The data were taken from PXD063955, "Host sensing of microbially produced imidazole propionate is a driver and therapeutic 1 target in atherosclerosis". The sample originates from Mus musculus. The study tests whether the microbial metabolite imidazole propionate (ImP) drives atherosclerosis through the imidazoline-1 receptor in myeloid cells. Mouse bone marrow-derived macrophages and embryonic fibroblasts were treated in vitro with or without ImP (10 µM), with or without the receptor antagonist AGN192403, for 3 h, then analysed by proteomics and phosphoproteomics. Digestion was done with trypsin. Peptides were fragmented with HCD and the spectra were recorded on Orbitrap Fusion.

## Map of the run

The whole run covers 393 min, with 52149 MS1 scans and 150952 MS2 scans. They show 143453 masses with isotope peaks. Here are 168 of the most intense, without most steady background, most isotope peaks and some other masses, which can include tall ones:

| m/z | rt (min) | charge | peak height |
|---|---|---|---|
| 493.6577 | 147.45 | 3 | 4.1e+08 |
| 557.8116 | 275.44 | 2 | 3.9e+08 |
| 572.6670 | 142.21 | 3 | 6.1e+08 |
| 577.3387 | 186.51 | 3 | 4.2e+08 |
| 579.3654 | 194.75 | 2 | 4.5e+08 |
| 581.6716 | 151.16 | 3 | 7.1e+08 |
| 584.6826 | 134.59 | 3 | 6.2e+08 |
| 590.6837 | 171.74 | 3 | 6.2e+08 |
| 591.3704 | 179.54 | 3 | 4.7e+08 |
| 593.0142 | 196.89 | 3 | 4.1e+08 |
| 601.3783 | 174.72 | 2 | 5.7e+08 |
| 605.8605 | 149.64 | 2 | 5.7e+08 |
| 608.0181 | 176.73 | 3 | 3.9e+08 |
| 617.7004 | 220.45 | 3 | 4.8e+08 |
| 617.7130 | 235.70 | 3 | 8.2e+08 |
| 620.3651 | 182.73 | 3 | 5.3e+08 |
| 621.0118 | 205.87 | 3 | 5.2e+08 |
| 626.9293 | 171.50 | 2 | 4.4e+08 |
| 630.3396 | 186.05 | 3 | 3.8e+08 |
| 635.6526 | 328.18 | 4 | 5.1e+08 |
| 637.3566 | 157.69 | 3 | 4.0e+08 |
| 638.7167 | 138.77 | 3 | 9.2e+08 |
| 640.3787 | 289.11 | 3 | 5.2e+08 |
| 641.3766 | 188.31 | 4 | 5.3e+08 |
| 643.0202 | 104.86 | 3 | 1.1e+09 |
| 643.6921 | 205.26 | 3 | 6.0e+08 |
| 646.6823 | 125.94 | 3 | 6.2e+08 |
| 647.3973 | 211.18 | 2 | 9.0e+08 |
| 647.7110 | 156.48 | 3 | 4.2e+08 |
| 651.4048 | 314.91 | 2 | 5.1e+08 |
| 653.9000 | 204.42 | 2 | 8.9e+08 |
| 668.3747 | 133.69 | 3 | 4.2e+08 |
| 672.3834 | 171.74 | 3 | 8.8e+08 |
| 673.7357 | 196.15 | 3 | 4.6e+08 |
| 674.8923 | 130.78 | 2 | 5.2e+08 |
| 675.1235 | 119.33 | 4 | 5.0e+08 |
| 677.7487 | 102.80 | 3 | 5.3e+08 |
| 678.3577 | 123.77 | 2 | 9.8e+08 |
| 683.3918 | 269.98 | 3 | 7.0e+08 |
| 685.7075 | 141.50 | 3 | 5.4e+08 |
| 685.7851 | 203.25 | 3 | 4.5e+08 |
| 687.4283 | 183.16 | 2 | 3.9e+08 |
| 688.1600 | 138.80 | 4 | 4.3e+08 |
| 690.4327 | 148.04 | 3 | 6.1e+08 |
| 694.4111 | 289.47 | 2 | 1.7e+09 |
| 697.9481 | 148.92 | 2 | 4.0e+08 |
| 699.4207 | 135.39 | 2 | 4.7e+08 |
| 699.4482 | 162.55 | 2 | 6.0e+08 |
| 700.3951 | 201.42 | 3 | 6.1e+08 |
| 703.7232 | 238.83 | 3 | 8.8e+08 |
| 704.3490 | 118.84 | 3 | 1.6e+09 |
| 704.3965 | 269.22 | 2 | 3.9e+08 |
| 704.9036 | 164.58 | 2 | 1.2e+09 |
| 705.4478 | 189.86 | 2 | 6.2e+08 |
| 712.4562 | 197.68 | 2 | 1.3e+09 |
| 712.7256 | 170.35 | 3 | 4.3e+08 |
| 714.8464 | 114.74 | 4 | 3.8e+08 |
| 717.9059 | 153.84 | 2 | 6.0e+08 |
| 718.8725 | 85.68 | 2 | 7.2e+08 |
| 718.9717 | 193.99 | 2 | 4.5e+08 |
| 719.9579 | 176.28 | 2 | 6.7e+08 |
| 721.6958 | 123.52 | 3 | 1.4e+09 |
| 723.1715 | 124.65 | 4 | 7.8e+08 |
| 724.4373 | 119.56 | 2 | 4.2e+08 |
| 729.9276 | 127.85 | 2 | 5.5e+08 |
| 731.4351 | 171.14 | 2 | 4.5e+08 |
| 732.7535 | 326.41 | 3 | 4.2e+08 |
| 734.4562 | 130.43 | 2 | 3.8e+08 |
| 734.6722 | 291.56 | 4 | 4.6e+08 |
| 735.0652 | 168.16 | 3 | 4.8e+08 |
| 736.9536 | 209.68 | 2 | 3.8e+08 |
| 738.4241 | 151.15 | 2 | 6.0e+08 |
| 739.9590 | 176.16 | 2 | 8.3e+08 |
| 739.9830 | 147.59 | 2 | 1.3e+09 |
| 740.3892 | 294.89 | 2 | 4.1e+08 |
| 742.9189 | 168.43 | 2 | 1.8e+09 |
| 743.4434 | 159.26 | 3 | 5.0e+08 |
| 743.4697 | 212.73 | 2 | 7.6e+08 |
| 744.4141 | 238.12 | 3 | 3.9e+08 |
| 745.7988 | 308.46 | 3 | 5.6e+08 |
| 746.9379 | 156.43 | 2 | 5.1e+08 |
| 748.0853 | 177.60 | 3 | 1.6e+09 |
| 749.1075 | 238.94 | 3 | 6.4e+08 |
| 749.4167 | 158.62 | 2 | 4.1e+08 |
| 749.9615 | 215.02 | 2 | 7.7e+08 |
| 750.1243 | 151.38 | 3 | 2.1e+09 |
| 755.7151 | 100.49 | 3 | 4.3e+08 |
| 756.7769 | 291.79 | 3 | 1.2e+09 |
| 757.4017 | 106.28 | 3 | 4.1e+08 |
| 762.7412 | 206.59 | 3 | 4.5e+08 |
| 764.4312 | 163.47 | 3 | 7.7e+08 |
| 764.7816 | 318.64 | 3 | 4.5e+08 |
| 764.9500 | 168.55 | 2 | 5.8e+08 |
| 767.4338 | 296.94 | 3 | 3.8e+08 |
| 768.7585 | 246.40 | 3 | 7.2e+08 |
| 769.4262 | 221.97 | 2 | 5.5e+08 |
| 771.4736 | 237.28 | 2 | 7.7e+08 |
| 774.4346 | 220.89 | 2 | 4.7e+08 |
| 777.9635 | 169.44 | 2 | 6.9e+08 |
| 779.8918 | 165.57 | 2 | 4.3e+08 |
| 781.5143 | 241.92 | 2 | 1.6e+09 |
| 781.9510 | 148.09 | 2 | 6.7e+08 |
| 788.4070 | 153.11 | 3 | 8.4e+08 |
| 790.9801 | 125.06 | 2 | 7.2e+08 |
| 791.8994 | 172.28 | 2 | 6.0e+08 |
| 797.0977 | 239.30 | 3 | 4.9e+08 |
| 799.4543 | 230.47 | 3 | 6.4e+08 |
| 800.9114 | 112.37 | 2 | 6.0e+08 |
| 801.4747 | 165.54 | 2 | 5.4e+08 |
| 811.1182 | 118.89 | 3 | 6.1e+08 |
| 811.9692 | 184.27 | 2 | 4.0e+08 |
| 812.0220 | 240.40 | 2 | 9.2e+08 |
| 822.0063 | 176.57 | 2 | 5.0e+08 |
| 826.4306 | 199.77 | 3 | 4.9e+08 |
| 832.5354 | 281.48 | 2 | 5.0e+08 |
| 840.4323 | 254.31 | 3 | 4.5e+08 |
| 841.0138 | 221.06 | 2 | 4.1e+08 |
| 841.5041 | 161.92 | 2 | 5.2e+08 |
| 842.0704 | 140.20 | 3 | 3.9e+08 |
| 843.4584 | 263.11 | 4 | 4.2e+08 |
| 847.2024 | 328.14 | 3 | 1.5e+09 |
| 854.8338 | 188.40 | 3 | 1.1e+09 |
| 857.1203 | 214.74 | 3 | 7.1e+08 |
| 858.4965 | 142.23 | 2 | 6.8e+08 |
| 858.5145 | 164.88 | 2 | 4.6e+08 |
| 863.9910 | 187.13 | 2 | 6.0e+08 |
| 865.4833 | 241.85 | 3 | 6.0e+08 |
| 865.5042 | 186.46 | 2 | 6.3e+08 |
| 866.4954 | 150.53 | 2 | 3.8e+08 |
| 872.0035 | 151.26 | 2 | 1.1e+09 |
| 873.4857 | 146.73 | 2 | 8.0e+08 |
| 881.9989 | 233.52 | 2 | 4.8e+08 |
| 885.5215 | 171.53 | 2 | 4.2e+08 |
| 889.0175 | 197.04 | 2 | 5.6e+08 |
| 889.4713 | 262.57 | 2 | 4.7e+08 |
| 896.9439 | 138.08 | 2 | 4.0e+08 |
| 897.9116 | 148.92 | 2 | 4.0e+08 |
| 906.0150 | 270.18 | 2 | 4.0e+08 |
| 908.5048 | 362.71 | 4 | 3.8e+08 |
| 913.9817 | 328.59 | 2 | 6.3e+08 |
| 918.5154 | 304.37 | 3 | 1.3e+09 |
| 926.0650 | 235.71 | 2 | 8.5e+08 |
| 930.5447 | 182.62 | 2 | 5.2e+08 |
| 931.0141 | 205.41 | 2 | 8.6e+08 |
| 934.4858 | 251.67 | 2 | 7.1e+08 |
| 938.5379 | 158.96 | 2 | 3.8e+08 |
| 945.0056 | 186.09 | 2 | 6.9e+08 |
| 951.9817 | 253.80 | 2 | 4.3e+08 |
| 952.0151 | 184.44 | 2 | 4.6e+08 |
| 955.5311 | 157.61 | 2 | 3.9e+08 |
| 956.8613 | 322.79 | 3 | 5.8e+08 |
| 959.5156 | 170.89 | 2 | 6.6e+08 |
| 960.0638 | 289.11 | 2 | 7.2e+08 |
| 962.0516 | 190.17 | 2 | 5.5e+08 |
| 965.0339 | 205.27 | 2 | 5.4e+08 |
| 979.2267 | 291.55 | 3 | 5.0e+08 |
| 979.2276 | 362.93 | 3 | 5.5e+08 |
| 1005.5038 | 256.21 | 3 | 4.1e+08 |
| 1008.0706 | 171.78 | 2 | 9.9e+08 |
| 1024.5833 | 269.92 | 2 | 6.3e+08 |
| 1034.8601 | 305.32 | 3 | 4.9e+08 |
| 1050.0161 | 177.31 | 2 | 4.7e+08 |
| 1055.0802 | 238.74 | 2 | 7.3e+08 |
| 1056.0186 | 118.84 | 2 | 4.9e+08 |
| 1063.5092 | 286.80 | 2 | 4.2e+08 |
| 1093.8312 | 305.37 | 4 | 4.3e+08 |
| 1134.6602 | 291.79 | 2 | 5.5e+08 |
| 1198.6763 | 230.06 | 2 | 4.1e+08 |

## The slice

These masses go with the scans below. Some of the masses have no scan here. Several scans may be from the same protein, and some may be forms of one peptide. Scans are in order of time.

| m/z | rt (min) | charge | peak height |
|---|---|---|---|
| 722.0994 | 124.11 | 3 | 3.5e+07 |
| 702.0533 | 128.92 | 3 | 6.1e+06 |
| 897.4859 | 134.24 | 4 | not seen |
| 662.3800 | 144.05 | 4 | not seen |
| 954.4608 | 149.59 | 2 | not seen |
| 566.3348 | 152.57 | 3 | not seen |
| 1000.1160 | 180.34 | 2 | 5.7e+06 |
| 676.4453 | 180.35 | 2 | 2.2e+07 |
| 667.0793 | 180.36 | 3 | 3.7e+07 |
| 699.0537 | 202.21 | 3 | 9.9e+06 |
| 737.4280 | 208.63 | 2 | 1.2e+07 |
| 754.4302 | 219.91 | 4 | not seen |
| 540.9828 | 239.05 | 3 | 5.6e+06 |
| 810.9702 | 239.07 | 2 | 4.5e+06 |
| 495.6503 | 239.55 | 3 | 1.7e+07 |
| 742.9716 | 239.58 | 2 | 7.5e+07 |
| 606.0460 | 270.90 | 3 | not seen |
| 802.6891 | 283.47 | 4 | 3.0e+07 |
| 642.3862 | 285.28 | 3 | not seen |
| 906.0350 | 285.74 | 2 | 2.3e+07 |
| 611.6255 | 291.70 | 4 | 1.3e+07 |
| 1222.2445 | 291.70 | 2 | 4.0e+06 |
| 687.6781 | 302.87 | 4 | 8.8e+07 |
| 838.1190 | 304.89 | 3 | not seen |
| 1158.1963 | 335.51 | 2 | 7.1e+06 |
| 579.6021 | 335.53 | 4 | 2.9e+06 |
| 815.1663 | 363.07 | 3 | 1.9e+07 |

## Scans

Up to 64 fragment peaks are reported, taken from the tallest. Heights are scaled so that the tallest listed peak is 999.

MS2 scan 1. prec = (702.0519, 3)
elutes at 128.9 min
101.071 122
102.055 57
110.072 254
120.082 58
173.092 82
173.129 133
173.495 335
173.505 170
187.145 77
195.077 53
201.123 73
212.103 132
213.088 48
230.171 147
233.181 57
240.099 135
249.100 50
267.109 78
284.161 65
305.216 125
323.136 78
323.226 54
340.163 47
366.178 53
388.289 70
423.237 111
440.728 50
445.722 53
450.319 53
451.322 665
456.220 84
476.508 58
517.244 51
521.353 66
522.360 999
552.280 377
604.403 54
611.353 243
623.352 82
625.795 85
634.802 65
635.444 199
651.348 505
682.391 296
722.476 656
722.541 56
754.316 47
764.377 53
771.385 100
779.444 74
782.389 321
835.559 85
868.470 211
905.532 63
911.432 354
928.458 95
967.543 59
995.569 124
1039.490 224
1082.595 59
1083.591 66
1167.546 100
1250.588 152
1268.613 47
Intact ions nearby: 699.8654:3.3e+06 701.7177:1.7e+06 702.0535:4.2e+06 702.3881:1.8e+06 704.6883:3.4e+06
Annotation: 451.322 y1 +K(+304.21) | 611.353 y2 +C(+57.02) | 682.391 y3 +A | 779.444 y4 +P | 604.403 b3 +(+304.21)-SIV | 905.532 b6 +TAE | 102.055 immonium E | 305.216 whole tag
Top hit: (+304.21)-SIVTAEVSSM(+15.99)PAC(+57.02)K(+304.21)
Estimated probability: 0.90
Source protein: Trafficking protein particle complex subunit 6B (Trappc6b, Q9D289)

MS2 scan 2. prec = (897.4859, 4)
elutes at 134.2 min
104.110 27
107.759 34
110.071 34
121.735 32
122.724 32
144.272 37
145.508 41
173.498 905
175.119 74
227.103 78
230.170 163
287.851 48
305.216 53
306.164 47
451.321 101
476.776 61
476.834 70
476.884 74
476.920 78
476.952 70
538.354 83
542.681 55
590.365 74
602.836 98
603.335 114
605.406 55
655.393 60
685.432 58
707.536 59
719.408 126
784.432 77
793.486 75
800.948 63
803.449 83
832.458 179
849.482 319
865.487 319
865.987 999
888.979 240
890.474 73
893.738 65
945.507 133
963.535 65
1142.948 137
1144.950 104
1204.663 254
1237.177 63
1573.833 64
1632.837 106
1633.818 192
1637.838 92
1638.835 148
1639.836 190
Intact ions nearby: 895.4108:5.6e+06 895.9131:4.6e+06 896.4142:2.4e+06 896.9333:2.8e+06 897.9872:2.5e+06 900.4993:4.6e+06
Annotation: 451.321 y1 +K(+304.21) | 793.486 y4 +EGR | 1204.663 y8 | 602.836 y8++ | 800.948 y12++ | 849.482 y13++ +P | 590.365 b5++ | 719.408 b7++ +EE | 832.458 b9++ +PE | 945.507 b11++ +PE | 305.216 whole tag | 603.335 y8++ isotope
Top hit: (+304.21)-EALEK(+304.21)EEPEPEPPTVVPQADEGRK(+304.21)
Estimated probability: 0.90
Source protein: Nonsense-mediated mRNA decay factor SMG5 (Smg5, Q6ZPY2)

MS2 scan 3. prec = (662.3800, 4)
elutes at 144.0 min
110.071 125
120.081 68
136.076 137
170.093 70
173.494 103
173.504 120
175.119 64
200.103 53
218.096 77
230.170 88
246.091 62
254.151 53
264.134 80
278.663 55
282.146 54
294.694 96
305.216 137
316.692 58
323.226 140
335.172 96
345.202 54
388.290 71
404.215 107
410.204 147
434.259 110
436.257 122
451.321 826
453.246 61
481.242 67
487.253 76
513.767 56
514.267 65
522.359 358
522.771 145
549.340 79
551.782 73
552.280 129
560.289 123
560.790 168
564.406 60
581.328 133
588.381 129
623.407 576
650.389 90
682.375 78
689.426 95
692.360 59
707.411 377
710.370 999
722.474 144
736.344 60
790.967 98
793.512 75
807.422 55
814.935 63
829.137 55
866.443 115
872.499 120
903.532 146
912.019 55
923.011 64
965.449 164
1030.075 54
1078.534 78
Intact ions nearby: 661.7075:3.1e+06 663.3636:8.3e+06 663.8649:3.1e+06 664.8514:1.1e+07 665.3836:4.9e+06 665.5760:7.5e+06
Annotation: 451.321 y1 +K(+304.21) | 588.381 y2 +H | 294.694 y2++ | 689.426 y3 +T | 581.328 y8++ | 923.011 b11++ | 1030.075 b13++ +LT | 110.071 immonium H | 305.216 whole tag
Top hit: (+304.21)-IWTC(+57.02)K(+304.21)STGSSQLTHK(+304.21)
Estimated probability: 0.90
Source protein: Tyrosine-protein kinase BAZ1B (Baz1b, Q9Z277)

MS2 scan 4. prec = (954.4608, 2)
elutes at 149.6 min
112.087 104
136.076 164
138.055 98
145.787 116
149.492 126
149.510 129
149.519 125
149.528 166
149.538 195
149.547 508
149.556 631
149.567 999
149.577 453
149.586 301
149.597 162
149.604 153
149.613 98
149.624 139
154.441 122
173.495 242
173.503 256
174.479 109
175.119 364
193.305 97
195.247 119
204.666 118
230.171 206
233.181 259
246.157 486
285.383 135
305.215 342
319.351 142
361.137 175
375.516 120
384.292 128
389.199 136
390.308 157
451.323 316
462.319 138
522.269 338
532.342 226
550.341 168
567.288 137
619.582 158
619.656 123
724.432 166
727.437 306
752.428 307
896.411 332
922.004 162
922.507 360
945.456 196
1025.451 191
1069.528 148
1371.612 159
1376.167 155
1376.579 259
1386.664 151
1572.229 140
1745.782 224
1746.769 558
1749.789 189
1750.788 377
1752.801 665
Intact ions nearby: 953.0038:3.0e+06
Annotation: 175.119 y1 +R | 246.157 y2 +A | 522.269 y4 +FE | 896.411 y8 | 1025.451 y9 +E | 1376.579 y12 +GYM | 532.342 b3 +(+304.21)-GGL | 752.428 b5 +GY | 1069.528 b8 +MEG | 1386.664 b11 +TSE | 724.432 a5 | 945.456 p-H2O++ | 112.087 immonium R-NH3 | 136.076 immonium Y | 305.215 whole tag
Top hit: (+304.21)-GGLGYMEGTSEFEAR
Estimated probability: 0.99
Source protein: Tyrosine-protein kinase BAZ1B (Baz1b, Q9Z277)

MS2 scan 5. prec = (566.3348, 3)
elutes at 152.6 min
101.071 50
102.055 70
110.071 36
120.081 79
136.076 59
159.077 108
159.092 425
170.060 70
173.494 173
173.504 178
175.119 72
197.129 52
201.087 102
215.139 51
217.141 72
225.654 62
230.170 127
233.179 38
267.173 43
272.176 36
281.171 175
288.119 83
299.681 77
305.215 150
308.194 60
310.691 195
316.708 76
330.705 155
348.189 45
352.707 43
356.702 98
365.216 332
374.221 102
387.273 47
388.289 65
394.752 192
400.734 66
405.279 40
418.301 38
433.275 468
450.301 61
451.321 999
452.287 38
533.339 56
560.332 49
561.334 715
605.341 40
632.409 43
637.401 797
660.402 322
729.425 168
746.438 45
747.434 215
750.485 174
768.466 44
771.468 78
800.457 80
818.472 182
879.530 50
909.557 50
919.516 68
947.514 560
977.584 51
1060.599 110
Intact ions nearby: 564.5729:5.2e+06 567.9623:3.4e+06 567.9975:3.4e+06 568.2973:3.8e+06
Annotation: 451.321 y1 +K(+304.21) | 637.401 y2 +W | 750.485 y3 +L | 879.530 y4 +E | 433.275 b1 +(+304.21)-Q | 561.334 b2 +Q | 660.402 b3 +V | 747.434 b4 +S | 818.472 b5 +A | 947.514 b6 +E | 1060.599 b7 +L | 310.691 y2-NH3++ | 729.425 b4-H2O | 800.457 b5-H2O | 405.279 a1 | 533.339 a2 | 632.409 a3 | 919.516 a6 | 560.332 p-H2O+++ | 159.077 internal SA | 201.087 internal AE | 288.119 internal SAE | 101.071 immonium Q | 102.055 immonium E | 159.092 immonium W | 305.215 whole tag
Top hit: (+304.21)-QQVSAELWK(+304.21)
Estimated probability: 0.99
Source protein: Tyrosine-protein kinase BAZ1B (Baz1b, Q9Z277)

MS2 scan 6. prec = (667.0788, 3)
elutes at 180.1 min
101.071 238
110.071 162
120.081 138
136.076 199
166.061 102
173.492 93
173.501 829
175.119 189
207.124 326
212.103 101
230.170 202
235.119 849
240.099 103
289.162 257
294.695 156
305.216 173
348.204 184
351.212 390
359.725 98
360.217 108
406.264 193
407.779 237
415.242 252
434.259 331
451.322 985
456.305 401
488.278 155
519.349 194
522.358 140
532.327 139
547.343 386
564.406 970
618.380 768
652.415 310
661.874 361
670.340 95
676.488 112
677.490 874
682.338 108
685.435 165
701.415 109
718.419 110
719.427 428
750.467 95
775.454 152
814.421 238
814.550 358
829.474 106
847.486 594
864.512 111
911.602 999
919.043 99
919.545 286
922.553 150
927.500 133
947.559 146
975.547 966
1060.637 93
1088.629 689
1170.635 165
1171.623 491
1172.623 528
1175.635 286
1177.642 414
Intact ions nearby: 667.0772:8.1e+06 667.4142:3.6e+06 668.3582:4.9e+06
Annotation: 451.322 y1 +K(+304.21) | 564.406 y2 +L | 677.490 y3 +L | 814.550 y4 +H | 407.779 y4++ | 911.602 y5 +P | 456.305 y5++ | 434.259 b1 +(+304.21)-E | 547.343 b2 +L | 618.380 b3 +A | 719.427 b4 +T | 847.486 b5 +Q | 975.547 b6 +Q | 1088.629 b7 +L | 661.874 b9++ +PH | 718.419 b10++ +L | 701.415 b4-H2O | 829.474 b5-H2O | 406.264 a1 | 519.349 a2 | 1060.637 a7 | 207.124 internal PH-CO | 235.119 internal PH | 348.204 internal LPH | 101.071 immonium Q | 110.071 immonium H | 305.216 whole tag
Top hit: (+304.21)-ELATQQLPHLLK(+304.21)
Estimated probability: 0.99
Source protein: Protein S100-A13 (S100a13, P97352)

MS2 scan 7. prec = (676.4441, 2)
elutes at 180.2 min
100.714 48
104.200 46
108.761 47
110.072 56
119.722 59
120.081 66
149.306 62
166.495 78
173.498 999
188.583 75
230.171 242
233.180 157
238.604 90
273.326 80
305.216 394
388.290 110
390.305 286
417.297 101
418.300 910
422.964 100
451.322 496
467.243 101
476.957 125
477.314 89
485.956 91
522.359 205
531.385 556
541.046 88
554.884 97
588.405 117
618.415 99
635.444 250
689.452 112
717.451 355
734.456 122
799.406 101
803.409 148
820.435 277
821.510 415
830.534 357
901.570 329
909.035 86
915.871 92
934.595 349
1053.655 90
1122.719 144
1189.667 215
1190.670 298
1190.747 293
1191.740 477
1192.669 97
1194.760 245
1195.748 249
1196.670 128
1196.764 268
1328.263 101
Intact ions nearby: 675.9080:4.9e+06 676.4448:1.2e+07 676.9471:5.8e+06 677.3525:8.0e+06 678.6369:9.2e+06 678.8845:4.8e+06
Annotation: 451.322 y1 +K(+304.21) | 522.359 y2 +A | 635.444 y3 +L | 821.510 y5 +GE | 934.595 y6 +I | 418.300 b1 +(+304.21)-L | 531.385 b2 +I | 588.405 b3 +G | 717.451 b4 +E | 830.534 b5 +L | 901.570 b6 +A | 618.415 y3-NH3 | 390.305 a1 | 689.452 a4 | 305.216 whole tag
Top hit: (+304.21)-LIGELAK(+304.21)
Estimated probability: 0.85
Source protein: Protein S100-A13 (S100a13, P97352)

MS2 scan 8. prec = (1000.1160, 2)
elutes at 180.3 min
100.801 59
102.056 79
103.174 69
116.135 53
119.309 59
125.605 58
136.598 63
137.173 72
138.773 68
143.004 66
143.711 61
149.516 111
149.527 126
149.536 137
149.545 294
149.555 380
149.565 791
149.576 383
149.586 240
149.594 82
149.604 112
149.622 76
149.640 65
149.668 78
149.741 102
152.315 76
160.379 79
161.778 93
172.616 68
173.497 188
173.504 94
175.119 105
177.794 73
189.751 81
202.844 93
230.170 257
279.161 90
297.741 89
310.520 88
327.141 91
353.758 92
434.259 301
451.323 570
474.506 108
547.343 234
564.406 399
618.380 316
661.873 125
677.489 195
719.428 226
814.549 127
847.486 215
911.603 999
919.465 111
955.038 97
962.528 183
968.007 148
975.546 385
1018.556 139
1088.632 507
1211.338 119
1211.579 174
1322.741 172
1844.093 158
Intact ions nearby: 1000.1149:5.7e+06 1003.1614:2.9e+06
The same neutral mass as scan 6, in a different charge state and at about the same time. Recurring here: scan 6's b6, b7, b9++, y1, y2, y3, y4 and y5.
Annotation: 451.323 y1 +K(+304.21) | 564.406 y2 +L | 677.489 y3 +L | 814.549 y4 +H | 911.603 y5 +P | 434.259 b1 +(+304.21)-E | 547.343 b2 +L | 618.380 b3 +A | 719.428 b4 +T | 847.486 b5 +Q | 975.546 b6 +Q | 1088.632 b7 +L | 1322.741 b9 +PH | 661.873 b9++ | 102.056 immonium E
Top hit: (+304.21)-ELATQQLPHLLK(+304.21)
Estimated probability: 0.99
Source protein: Protein S100-A13 (S100a13, P97352)

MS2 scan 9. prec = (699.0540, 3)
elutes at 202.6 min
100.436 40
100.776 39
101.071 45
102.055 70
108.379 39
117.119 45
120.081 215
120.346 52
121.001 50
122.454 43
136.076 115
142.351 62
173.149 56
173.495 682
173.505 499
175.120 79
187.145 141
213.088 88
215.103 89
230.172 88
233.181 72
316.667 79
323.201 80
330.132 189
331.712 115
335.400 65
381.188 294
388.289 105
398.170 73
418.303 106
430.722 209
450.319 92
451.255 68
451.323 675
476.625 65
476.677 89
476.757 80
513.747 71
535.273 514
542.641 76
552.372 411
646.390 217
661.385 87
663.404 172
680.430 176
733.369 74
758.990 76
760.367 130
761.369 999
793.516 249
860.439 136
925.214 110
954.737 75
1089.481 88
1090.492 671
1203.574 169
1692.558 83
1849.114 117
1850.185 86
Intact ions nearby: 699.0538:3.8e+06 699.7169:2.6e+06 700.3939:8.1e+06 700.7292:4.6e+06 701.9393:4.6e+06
Annotation: 451.323 y1 +K(+304.21) | 552.372 y2 +T | 680.430 y3 +Q | 793.516 y4 +L | 535.273 b2 +(+304.21)-DD | 761.369 b4 +PE | 860.439 b5 +V | 1090.492 b7 +DD | 1203.574 b8 +L | 663.404 y3-NH3 | 331.712 y3-H2O++ | 213.088 internal DP | 215.103 internal VD | 330.132 internal VDD | 101.071 immonium Q | 102.055 immonium E
Top hit: (+304.21)-DDPEVDDLVLQTK(+304.21)
Estimated probability: 0.99
Source protein: Tyrosine-protein kinase BAZ1B (Baz1b, Q9Z277)

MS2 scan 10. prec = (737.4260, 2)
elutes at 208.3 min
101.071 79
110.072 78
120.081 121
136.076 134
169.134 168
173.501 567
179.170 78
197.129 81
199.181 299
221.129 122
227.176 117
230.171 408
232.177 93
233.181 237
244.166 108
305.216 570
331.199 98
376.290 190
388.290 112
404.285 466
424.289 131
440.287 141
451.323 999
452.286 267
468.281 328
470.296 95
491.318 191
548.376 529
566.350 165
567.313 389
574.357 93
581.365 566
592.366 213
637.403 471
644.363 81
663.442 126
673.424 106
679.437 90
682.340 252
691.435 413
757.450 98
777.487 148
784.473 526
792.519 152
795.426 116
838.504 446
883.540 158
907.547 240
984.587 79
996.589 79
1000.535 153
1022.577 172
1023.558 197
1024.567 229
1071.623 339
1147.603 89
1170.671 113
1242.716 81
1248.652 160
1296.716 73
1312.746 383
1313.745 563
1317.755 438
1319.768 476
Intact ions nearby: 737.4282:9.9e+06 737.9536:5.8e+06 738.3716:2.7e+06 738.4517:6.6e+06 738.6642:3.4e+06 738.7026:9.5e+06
Annotation: 451.323 y1 +K(+304.21) | 792.519 y4 +EVL | 907.547 y5 +D | 1022.577 y6 +D | 452.286 b1 +(+304.21)-F | 567.313 b2 +D | 682.340 b3 +D | 424.289 a1 | 120.081 immonium F | 305.216 whole tag
Top hit: (+304.21)-FDDEVLK(+304.21)
Estimated probability: 0.90
Source protein: Leucine-rich repeat-containing protein 9 (Lrrc9, Q8CDN9)
Likely co-fragmented peptide: (+304.21)-VSTVFWK(+304.21)/2 at m/z 737.95, with 491.318 b2 | 592.366 b3 | 637.403 y2 | 691.435 b4 | 784.473 y3 | 838.504 b5 | 883.540 y4 | 984.587 y5 | 1071.623 y6

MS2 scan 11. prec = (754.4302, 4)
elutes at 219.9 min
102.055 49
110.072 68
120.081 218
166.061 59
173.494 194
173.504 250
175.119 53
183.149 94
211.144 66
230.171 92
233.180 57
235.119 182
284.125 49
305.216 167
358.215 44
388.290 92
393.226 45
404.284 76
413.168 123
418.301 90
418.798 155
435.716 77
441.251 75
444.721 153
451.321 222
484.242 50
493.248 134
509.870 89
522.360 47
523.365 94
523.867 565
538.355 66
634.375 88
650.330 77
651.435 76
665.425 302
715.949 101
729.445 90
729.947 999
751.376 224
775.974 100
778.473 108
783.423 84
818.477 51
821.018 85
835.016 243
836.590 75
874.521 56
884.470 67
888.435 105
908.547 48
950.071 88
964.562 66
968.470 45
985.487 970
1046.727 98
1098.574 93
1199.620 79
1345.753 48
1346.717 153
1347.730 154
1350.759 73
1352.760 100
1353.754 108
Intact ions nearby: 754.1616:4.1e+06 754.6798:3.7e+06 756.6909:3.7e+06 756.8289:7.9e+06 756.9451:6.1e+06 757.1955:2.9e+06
Annotation: 175.119 y1 +R | 393.226 y3 +AF | 650.330 y5 +QE | 751.376 y6 +T | 888.435 y7 +H | 444.721 y7++ | 985.487 y8 +P | 493.248 y8++ | 1098.574 y9 +I | 1199.620 y10 +T | 404.284 b1 +(+304.21)-V | 836.590 b2 +K(+304.21) | 418.798 b2++ | 1046.727 b4 +PL | 523.867 b4++ | 665.425 b7++ +PGE | 729.947 b8++ +E | 778.473 b9++ +P | 835.016 b10++ +L | 908.547 b11++ +F | 435.716 y7-H2O++ | 968.470 y8-NH3 | 484.242 y8-H2O++ | 950.071 b12-H2O++ | 183.149 internal PL-CO | 211.144 internal PL | 235.119 internal PH | 284.125 internal PGE | 358.215 internal PLF | 413.168 internal PGEE | 102.055 immonium E | 110.072 immonium H | 120.081 immonium F | 305.216 whole tag
Top hit: (+304.21)-VK(+304.21)PLPGEEPLFTIPHTQEAFR
Estimated probability: 0.99
Source protein: Tyrosine-protein kinase BAZ1B (Baz1b, Q9Z277)

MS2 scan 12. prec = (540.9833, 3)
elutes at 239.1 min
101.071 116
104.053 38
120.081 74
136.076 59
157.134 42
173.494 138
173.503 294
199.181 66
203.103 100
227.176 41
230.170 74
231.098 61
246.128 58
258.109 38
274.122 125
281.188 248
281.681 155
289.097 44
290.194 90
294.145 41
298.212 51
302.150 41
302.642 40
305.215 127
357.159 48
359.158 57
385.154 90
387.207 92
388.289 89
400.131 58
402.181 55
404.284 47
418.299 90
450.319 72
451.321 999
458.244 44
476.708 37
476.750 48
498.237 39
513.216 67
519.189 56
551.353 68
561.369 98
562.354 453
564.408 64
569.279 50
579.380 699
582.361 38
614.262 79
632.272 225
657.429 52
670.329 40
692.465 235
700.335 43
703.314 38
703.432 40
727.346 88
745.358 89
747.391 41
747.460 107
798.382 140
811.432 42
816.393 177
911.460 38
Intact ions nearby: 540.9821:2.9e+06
Annotation: 451.321 y1 +K(+304.21) | 579.380 y2 +Q | 290.194 y2++ | 692.465 y3 +L | 231.098 b2 +TE | 359.158 b3 +Q | 519.189 b4 +C(+57.02) | 632.272 b5 +L | 745.358 b6 +L | 816.393 b7 +A | 561.369 y2-H2O | 562.354 y2-NH3 | 281.681 y2-NH3++ | 614.262 b5-H2O | 727.346 b6-H2O | 798.382 b7-H2O | 911.460 b8-H2O | 203.103 a2 | 199.181 internal LL-CO | 227.176 internal LL | 246.128 internal C(+57.02)L-CO | 258.109 internal EQ | 274.122 internal C(+57.02)L | 289.097 internal QC(+57.02) | 298.212 internal LLA | 387.207 internal C(+57.02)LL | 402.181 internal QC(+57.02)L | 458.244 internal C(+57.02)LLA | 101.071 immonium Q | 305.215 whole tag
Top hit: TEQC(+57.02)LLALLQK(+304.21)
Estimated probability: 0.99
Source protein: Tyrosine-protein kinase BAZ1B (Baz1b, Q9Z277)

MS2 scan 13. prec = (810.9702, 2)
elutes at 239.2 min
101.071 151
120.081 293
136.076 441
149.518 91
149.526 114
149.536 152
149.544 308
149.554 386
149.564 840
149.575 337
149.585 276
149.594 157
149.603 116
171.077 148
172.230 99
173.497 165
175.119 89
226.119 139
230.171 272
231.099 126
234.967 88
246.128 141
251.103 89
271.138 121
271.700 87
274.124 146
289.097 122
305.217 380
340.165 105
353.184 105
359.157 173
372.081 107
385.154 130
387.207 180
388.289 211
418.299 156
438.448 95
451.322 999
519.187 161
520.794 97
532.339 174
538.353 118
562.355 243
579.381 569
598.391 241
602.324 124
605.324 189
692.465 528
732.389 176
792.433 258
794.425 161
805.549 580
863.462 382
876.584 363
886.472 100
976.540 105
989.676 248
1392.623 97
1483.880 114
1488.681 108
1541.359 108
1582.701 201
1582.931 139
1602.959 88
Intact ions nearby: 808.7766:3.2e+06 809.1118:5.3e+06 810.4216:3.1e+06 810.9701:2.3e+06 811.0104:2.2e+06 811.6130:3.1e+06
The same neutral mass as scan 12, at another charge and at about the same time. The peaks in common include that scan's b2, b3, b4, y1, y2 and y3.
Annotation: 451.322 y1 +K(+304.21) | 579.381 y2 +Q | 692.465 y3 +L | 805.549 y4 +L | 876.584 y5 +A | 989.676 y6 +L | 231.099 b2 +TE | 359.157 b3 +Q | 519.187 b4 +C(+57.02) | 562.355 y2-NH3 | 387.207 internal C(+57.02)LL | 101.071 immonium Q | 305.217 whole tag
Top hit: TEQC(+57.02)LLALLQK(+304.21)
Estimated probability: 0.99
Source protein: Tyrosine-protein kinase BAZ1B (Baz1b, Q9Z277)

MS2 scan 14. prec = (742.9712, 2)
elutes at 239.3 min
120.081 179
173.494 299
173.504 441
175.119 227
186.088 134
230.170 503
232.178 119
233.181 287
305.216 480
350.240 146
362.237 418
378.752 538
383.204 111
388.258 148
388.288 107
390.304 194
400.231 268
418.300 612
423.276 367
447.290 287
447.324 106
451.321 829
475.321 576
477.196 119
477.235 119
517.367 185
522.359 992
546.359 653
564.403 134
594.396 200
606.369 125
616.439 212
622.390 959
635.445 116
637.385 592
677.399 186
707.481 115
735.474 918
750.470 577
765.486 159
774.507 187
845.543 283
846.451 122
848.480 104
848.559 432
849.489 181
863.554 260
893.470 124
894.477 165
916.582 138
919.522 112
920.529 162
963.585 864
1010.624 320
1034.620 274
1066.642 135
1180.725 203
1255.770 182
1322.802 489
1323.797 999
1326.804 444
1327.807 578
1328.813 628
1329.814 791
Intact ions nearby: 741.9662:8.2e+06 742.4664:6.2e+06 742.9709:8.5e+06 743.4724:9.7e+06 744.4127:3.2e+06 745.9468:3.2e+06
Annotation: 451.321 y1 +K(+304.21) | 522.359 y2 +A | 637.385 y3 +D | 750.470 y4 +I | 863.554 y5 +I | 1010.624 y6 +F | 362.237 b1 +(+304.21)-G | 475.321 b2 +L | 622.390 b3 +F | 735.474 b4 +I | 848.559 b5 +I | 963.585 b6 +D | 1034.620 b7 +A | 845.543 y5-H2O | 423.276 y5-H2O++ | 447.324 a2 | 594.396 a3 | 707.481 a4 | 120.081 immonium F | 305.216 whole tag
Top hit: (+304.21)-GLFIIDAK(+304.21)
Estimated probability: 0.99
Source protein: Peroxiredoxin-2 (Prdx2, Q61171)

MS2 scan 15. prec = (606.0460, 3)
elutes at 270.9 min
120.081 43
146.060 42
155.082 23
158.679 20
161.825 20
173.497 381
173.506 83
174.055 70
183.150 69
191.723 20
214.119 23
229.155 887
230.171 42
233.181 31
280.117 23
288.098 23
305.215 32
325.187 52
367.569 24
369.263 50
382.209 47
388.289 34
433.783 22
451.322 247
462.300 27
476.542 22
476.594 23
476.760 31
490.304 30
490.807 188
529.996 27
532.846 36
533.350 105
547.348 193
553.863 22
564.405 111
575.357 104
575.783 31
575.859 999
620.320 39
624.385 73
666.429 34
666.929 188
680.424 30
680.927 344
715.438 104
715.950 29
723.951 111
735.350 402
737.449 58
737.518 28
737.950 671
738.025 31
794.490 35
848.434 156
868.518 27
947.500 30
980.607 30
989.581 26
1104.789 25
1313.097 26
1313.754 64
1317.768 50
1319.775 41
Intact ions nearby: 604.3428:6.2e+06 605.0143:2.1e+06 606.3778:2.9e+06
Annotation: 229.155 y2 +PL | 737.518 b1 +(+304.21)-K(+304.21) | 369.263 b1++ | 433.783 b2++ +E | 462.300 b3++ +G | 980.607 b4 +G | 490.807 b4++ | 547.348 b5++ +L | 575.859 b6++ +G | 624.385 b7++ +P | 680.927 b8++ +L | 737.950 b9++ +N | 794.490 b10++ +I | 155.082 internal GP | 325.187 internal PLN | 382.209 internal GPLN | 305.215 whole tag
Top hit: (+304.21)-K(+304.21)EGGLGPLNIPL
Estimated probability: 0.99
Source protein: Peroxiredoxin-2 (Prdx2, Q61171)

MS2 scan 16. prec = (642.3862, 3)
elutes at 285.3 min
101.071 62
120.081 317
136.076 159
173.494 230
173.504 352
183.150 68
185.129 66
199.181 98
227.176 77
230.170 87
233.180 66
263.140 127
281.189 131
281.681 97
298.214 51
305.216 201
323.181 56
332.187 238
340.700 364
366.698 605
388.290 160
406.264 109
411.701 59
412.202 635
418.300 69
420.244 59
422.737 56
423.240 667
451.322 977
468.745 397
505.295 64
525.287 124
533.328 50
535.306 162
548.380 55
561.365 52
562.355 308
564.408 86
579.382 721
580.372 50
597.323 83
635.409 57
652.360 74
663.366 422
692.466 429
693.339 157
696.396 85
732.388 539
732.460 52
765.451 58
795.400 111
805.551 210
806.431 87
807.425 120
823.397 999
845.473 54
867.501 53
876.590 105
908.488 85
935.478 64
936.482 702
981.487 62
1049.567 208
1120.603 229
Against scan 12, the neutral mass is about 304.21 Da heavier. The peaks in common include that scan's y1, y2 and y3. Moved by the same mass: scan 12's b2 to 535.306, b3 to 663.366, b4 to 823.397, b5 to 936.482, b6 to 1049.567.
Annotation: 451.322 y1 +K(+304.21) | 579.382 y2 +Q | 692.466 y3 +L | 805.551 y4 +L | 876.590 y5 +A | 406.264 b1 +(+304.21)-T | 535.306 b2 +E | 663.366 b3 +Q | 823.397 b4 +C(+57.02) | 936.482 b5 +L | 1049.567 b6 +L | 1120.603 b7 +A | 562.355 y2-NH3 | 281.681 y2-NH3++ | 795.400 a4 | 908.488 a5 | 185.129 internal LA | 199.181 internal LL-CO | 227.176 internal LL | 298.214 internal LLA | 101.071 immonium Q | 305.216 whole tag
Top hit: (+304.21)-TEQC(+57.02)LLALLQK(+304.21)
Estimated probability: 0.99
Source protein: Tyrosine-protein kinase BAZ1B (Baz1b, Q9Z277)

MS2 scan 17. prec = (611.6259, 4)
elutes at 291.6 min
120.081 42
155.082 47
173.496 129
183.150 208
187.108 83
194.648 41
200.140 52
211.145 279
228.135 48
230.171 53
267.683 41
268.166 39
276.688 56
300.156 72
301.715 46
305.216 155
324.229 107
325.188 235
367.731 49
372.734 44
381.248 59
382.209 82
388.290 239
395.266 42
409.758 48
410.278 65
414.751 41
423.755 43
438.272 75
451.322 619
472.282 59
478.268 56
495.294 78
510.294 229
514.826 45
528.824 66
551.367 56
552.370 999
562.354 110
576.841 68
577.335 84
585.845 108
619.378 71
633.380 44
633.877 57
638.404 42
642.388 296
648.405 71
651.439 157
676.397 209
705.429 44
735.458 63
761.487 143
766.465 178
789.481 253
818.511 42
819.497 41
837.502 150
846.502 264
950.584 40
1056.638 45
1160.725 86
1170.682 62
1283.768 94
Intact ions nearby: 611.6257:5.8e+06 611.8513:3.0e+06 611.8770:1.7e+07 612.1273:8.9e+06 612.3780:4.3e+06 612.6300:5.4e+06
Annotation: 451.322 y1 +K(+304.21) | 552.370 y2 +T | 276.688 y2++ | 651.439 y3 +V | 766.465 y4 +D | 837.502 y5 +A | 950.584 y6 +L | 1160.725 y8 +PL | 562.354 b2 +K(+304.21)E | 619.378 b3 +G | 676.397 b4 +G | 789.481 b5 +L | 846.502 b6 +G | 423.755 b6++ | 472.282 b7++ +P | 1056.638 b8 +L | 528.824 b8++ | 1170.682 b9 +N | 585.845 b9++ | 1283.768 b10 +I | 642.388 b10++ | 267.683 y2-H2O++ | 819.497 y5-H2O | 414.751 b6-H2O++ | 576.841 b9-H2O++ | 577.335 b9-NH3++ | 633.380 b10-H2O++ | 633.877 b10-NH3++ | 648.405 a4 | 761.487 a5 | 818.511 a6 | 155.082 internal GP | 183.150 internal PL-CO | 200.140 internal LN-CO | 211.145 internal PL | 228.135 internal LN | 268.166 internal LGP | 300.156 internal LAD | 324.229 internal IPL | 325.188 internal PLN | 381.248 internal LGPL | 382.209 internal GPLN | 395.266 internal PLLA | 438.272 internal PLNI | 510.294 internal PLLAD | 305.216 whole tag
Top hit: K(+304.21)EGGLGPLNIPLLADVTK(+304.21)
Estimated probability: 0.95
Source protein: Peroxiredoxin-2 (Prdx2, Q61171)

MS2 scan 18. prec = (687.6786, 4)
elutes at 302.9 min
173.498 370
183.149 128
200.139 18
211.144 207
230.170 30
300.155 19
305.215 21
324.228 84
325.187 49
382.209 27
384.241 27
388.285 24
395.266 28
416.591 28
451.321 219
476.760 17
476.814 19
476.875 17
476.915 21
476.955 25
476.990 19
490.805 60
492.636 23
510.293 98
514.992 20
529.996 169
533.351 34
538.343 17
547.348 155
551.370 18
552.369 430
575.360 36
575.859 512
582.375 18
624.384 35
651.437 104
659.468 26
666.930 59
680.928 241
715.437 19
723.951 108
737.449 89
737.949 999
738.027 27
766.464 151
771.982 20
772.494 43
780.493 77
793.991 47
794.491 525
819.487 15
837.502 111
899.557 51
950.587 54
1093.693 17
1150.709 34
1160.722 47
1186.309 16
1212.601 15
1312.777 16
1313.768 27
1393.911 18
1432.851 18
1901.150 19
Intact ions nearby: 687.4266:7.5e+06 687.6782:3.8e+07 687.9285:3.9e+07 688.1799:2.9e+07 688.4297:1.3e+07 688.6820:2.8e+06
Compared with scan 17, this peptide measures about 304.21 Da heavier. Recurring here: scan 17's y1, y2, y3, y4, y5, y6 and y8. Moved by the same mass, divided by the ion's charge: scan 17's b5 to 1093.693, b6 to 1150.709, b6++ to 575.859, b7++ to 624.384, b8++ to 680.928.
Annotation: 451.321 y1 +K(+304.21) | 552.369 y2 +T | 651.437 y3 +V | 766.464 y4 +D | 837.502 y5 +A | 950.587 y6 +L | 1160.722 y8 +PL | 490.805 b4++ | 1093.693 b5 +L | 547.348 b5++ | 1150.709 b6 +G | 575.859 b6++ | 624.384 b7++ +P | 680.928 b8++ +L | 737.949 b9++ +N | 794.491 b10++ +I | 899.557 b12++ +PL | 819.487 y5-H2O | 538.343 b5-H2O++ | 183.149 internal PL-CO | 211.144 internal PL | 300.155 internal LAD | 324.228 internal IPL | 325.187 internal PLN | 382.209 internal GPLN | 395.266 internal PLLA | 510.293 internal PLLAD | 305.215 whole tag
Top hit: (+304.21)-K(+304.21)EGGLGPLNIPLLADVTK(+304.21)
Estimated probability: 0.99
Source protein: Peroxiredoxin-2 (Prdx2, Q61171)

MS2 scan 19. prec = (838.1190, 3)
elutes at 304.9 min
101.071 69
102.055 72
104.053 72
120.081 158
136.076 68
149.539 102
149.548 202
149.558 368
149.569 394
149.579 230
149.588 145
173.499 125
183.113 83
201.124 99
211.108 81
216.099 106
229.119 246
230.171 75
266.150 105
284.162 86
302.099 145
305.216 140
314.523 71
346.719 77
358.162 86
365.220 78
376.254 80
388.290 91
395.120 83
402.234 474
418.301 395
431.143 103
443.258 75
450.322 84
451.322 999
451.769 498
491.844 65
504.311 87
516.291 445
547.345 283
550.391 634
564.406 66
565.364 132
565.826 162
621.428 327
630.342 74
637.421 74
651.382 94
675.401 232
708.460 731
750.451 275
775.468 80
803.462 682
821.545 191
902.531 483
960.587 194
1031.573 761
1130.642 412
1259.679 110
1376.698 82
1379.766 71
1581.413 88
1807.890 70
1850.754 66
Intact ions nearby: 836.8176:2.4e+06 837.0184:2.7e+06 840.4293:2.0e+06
Annotation: 451.322 y1 +K(+304.21) | 550.391 y2 +V | 621.428 y3 +A | 708.460 y4 +S | 821.545 y5 +I | 418.301 b1 +(+304.21)-I | 547.345 b2 +E | 675.401 b3 +Q | 803.462 b4 +Q | 902.531 b5 +V | 1031.573 b6 +E | 1130.642 b7 +V | 1259.679 b8 +E | 775.468 a4 | 183.113 internal IS-H2O | 201.124 internal IS | 211.108 internal VE-H2O | 229.119 internal VE | 302.099 internal ADD | 358.162 internal EVE | 431.143 internal EADD | 101.071 immonium Q | 102.055 immonium E | 104.053 immonium M | 305.216 whole tag
Top hit: (+304.21)-IEQQVEVEADDMISAVK(+304.21)
Estimated probability: 0.99
Source protein: Tyrosine-protein kinase BAZ1B (Baz1b, Q9Z277)

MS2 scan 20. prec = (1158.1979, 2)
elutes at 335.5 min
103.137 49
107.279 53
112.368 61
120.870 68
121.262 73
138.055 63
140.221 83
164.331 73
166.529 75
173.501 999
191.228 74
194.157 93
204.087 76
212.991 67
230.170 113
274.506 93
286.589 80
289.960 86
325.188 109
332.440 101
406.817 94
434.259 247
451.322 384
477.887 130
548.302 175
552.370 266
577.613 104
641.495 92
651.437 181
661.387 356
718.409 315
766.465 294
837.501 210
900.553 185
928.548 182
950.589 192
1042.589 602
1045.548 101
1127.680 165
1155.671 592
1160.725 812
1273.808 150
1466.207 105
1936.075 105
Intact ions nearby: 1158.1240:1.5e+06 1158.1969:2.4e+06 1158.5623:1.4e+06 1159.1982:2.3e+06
Against scan 17, this peptide measures about 128.09 Da lighter. The peaks in common include that scan's y1, y2, y3, y4, y5, y6 and y8. Shifted by that mass: that scan's b2 to 434.259 (b1 here), b4 to 548.302 (b3 here), b5 to 661.387 (b4 here), b6 to 718.409 (b5 here), b8 to 928.548 (b7 here).
Annotation: 451.322 y1 +K(+304.21) | 552.370 y2 +T | 651.437 y3 +V | 766.465 y4 +D | 837.501 y5 +A | 950.589 y6 +L | 1160.725 y8 +PL | 1273.808 y9 +I | 434.259 b1 +(+304.21)-E | 548.302 b3 +GG | 661.387 b4 +L | 718.409 b5 +G | 928.548 b7 +PL | 1042.589 b8 +N | 1155.671 b9 +I | 900.553 a7 | 1127.680 a9 | 325.188 internal PLN
Top hit: (+304.21)-EGGLGPLNIPLLADVTK(+304.21)
Estimated probability: 0.99
Source protein: Peroxiredoxin-2 (Prdx2, Q61171)

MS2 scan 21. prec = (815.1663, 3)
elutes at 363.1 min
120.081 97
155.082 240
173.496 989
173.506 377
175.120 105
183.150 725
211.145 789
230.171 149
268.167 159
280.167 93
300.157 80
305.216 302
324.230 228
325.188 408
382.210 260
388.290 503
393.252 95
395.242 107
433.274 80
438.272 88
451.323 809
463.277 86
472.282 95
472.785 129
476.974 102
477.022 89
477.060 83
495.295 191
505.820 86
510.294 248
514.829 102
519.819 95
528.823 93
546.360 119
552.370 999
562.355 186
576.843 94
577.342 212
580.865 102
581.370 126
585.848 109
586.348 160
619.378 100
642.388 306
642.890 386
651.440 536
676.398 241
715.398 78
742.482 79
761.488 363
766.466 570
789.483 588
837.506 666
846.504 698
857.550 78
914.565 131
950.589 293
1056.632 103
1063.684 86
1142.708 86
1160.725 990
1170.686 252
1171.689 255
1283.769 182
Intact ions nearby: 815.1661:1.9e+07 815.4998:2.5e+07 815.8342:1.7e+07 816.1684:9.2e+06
The same neutral mass as scan 17, in a different charge state, but 71 min later. Recurring here: scan 17's b10++, y1, y2, y3, y4, y5, y6 and y8.
Annotation: 451.323 y1 +K(+304.21) | 552.370 y2 +T | 651.440 y3 +V | 766.466 y4 +D | 837.506 y5 +A | 950.589 y6 +L | 1160.725 y8 +PL | 580.865 y8++ | 562.355 b2 +K(+304.21)E | 619.378 b3 +G | 676.398 b4 +G | 789.483 b5 +L | 395.242 b5++ | 846.504 b6 +G | 472.282 b7++ +P | 528.823 b8++ +L | 1170.686 b9 +N | 585.848 b9++ | 1283.769 b10 +I | 642.388 b10++ | 1142.708 y8-H2O | 463.277 b7-H2O++ | 519.819 b8-H2O++ | 576.843 b9-H2O++ | 761.488 a5 | 155.082 internal GP | 183.150 internal PL-CO | 211.145 internal PL | 268.167 internal LGP | 300.157 internal LAD | 324.230 internal IPL | 325.188 internal PLN | 382.210 internal GPLN | 438.272 internal PLNI | 510.294 internal PLLAD | 305.216 whole tag | 581.370 y8++ isotope | 642.890 b10++ isotope | 1171.689 b9 isotope
Top hit: K(+304.21)EGGLGPLNIPLLADVTK(+304.21)
Estimated probability: 0.99
Source protein: Peroxiredoxin-2 (Prdx2, Q61171)

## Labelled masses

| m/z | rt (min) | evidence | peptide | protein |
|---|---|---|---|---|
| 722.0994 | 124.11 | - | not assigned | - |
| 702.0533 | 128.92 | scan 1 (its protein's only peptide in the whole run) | (+304.21)-SIVTAEVSSM(+15.99)PAC(+57.02)K(+304.21) | Trappc6b (rests on one peptide) |
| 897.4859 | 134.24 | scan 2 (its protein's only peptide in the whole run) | (+304.21)-EALEK(+304.21)EEPEPEPPTVVPQADEGRK(+304.21) | Smg5 (rests on one peptide) |
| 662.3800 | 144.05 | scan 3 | (+304.21)-IWTC(+57.02)K(+304.21)STGSSQLTHK(+304.21) | Baz1b |
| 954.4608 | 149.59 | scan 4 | (+304.21)-GGLGYMEGTSEFEAR | Baz1b |
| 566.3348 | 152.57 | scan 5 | (+304.21)-QQVSAELWK(+304.21) | Baz1b |
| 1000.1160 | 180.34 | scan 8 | (+304.21)-ELATQQLPHLLK(+304.21) | S100a13 |
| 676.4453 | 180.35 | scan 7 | (+304.21)-LIGELAK(+304.21) | S100a13 |
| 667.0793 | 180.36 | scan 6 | (+304.21)-ELATQQLPHLLK(+304.21) | S100a13 |
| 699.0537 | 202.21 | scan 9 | (+304.21)-DDPEVDDLVLQTK(+304.21) | Baz1b |
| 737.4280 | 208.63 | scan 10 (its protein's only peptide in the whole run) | (+304.21)-FDDEVLK(+304.21) | Lrrc9 (rests on one peptide) |
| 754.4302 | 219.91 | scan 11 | (+304.21)-VK(+304.21)PLPGEEPLFTIPHTQEAFR | Baz1b |
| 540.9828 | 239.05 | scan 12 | TEQC(+57.02)LLALLQK(+304.21) | Baz1b |
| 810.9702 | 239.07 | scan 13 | TEQC(+57.02)LLALLQK(+304.21) | Baz1b |
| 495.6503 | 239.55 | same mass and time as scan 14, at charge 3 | (+304.21)-GLFIIDAK(+304.21) | Prdx2 |
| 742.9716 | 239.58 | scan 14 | (+304.21)-GLFIIDAK(+304.21) | Prdx2 |
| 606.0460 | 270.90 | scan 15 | (+304.21)-K(+304.21)EGGLGPLNIPL | Prdx2 |
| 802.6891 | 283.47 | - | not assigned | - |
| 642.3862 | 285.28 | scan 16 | (+304.21)-TEQC(+57.02)LLALLQK(+304.21) | Baz1b |
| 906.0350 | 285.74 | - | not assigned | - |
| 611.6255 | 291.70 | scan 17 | K(+304.21)EGGLGPLNIPLLADVTK(+304.21) | Prdx2 |
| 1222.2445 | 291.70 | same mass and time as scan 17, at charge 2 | K(+304.21)EGGLGPLNIPLLADVTK(+304.21) | Prdx2 |
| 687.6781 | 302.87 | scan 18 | (+304.21)-K(+304.21)EGGLGPLNIPLLADVTK(+304.21) | Prdx2 |
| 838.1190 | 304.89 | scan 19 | (+304.21)-IEQQVEVEADDMISAVK(+304.21) | Baz1b |
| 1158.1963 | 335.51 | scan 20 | (+304.21)-EGGLGPLNIPLLADVTK(+304.21) | Prdx2 |
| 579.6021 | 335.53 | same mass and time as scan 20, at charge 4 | (+304.21)-EGGLGPLNIPLLADVTK(+304.21) | Prdx2 |
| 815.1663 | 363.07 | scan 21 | K(+304.21)EGGLGPLNIPLLADVTK(+304.21) | Prdx2 |

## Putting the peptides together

- Scans 3, 4, 5, 9, 11, 12, 13, 16 and 19: 7 peptides of Tyrosine-protein kinase BAZ1B (Baz1b, Q9Z277). These scans cover residues 13-33, 49-63, 771-779, 828-844, 1069-1083, 1319-1331 and 1428-1438 of its 1479 residues.
- Scans 6, 7 and 8: 2 peptides of Protein S100-A13 (S100a13, P97352). These scans cover residues 40-51 and 79-85 of its 98 residues.
- Scans 14, 15, 17, 18, 20 and 21: 4 peptides of Peroxiredoxin-2 (Prdx2, Q61171). These scans cover residues 92-109 and 128-135 of its 198 residues.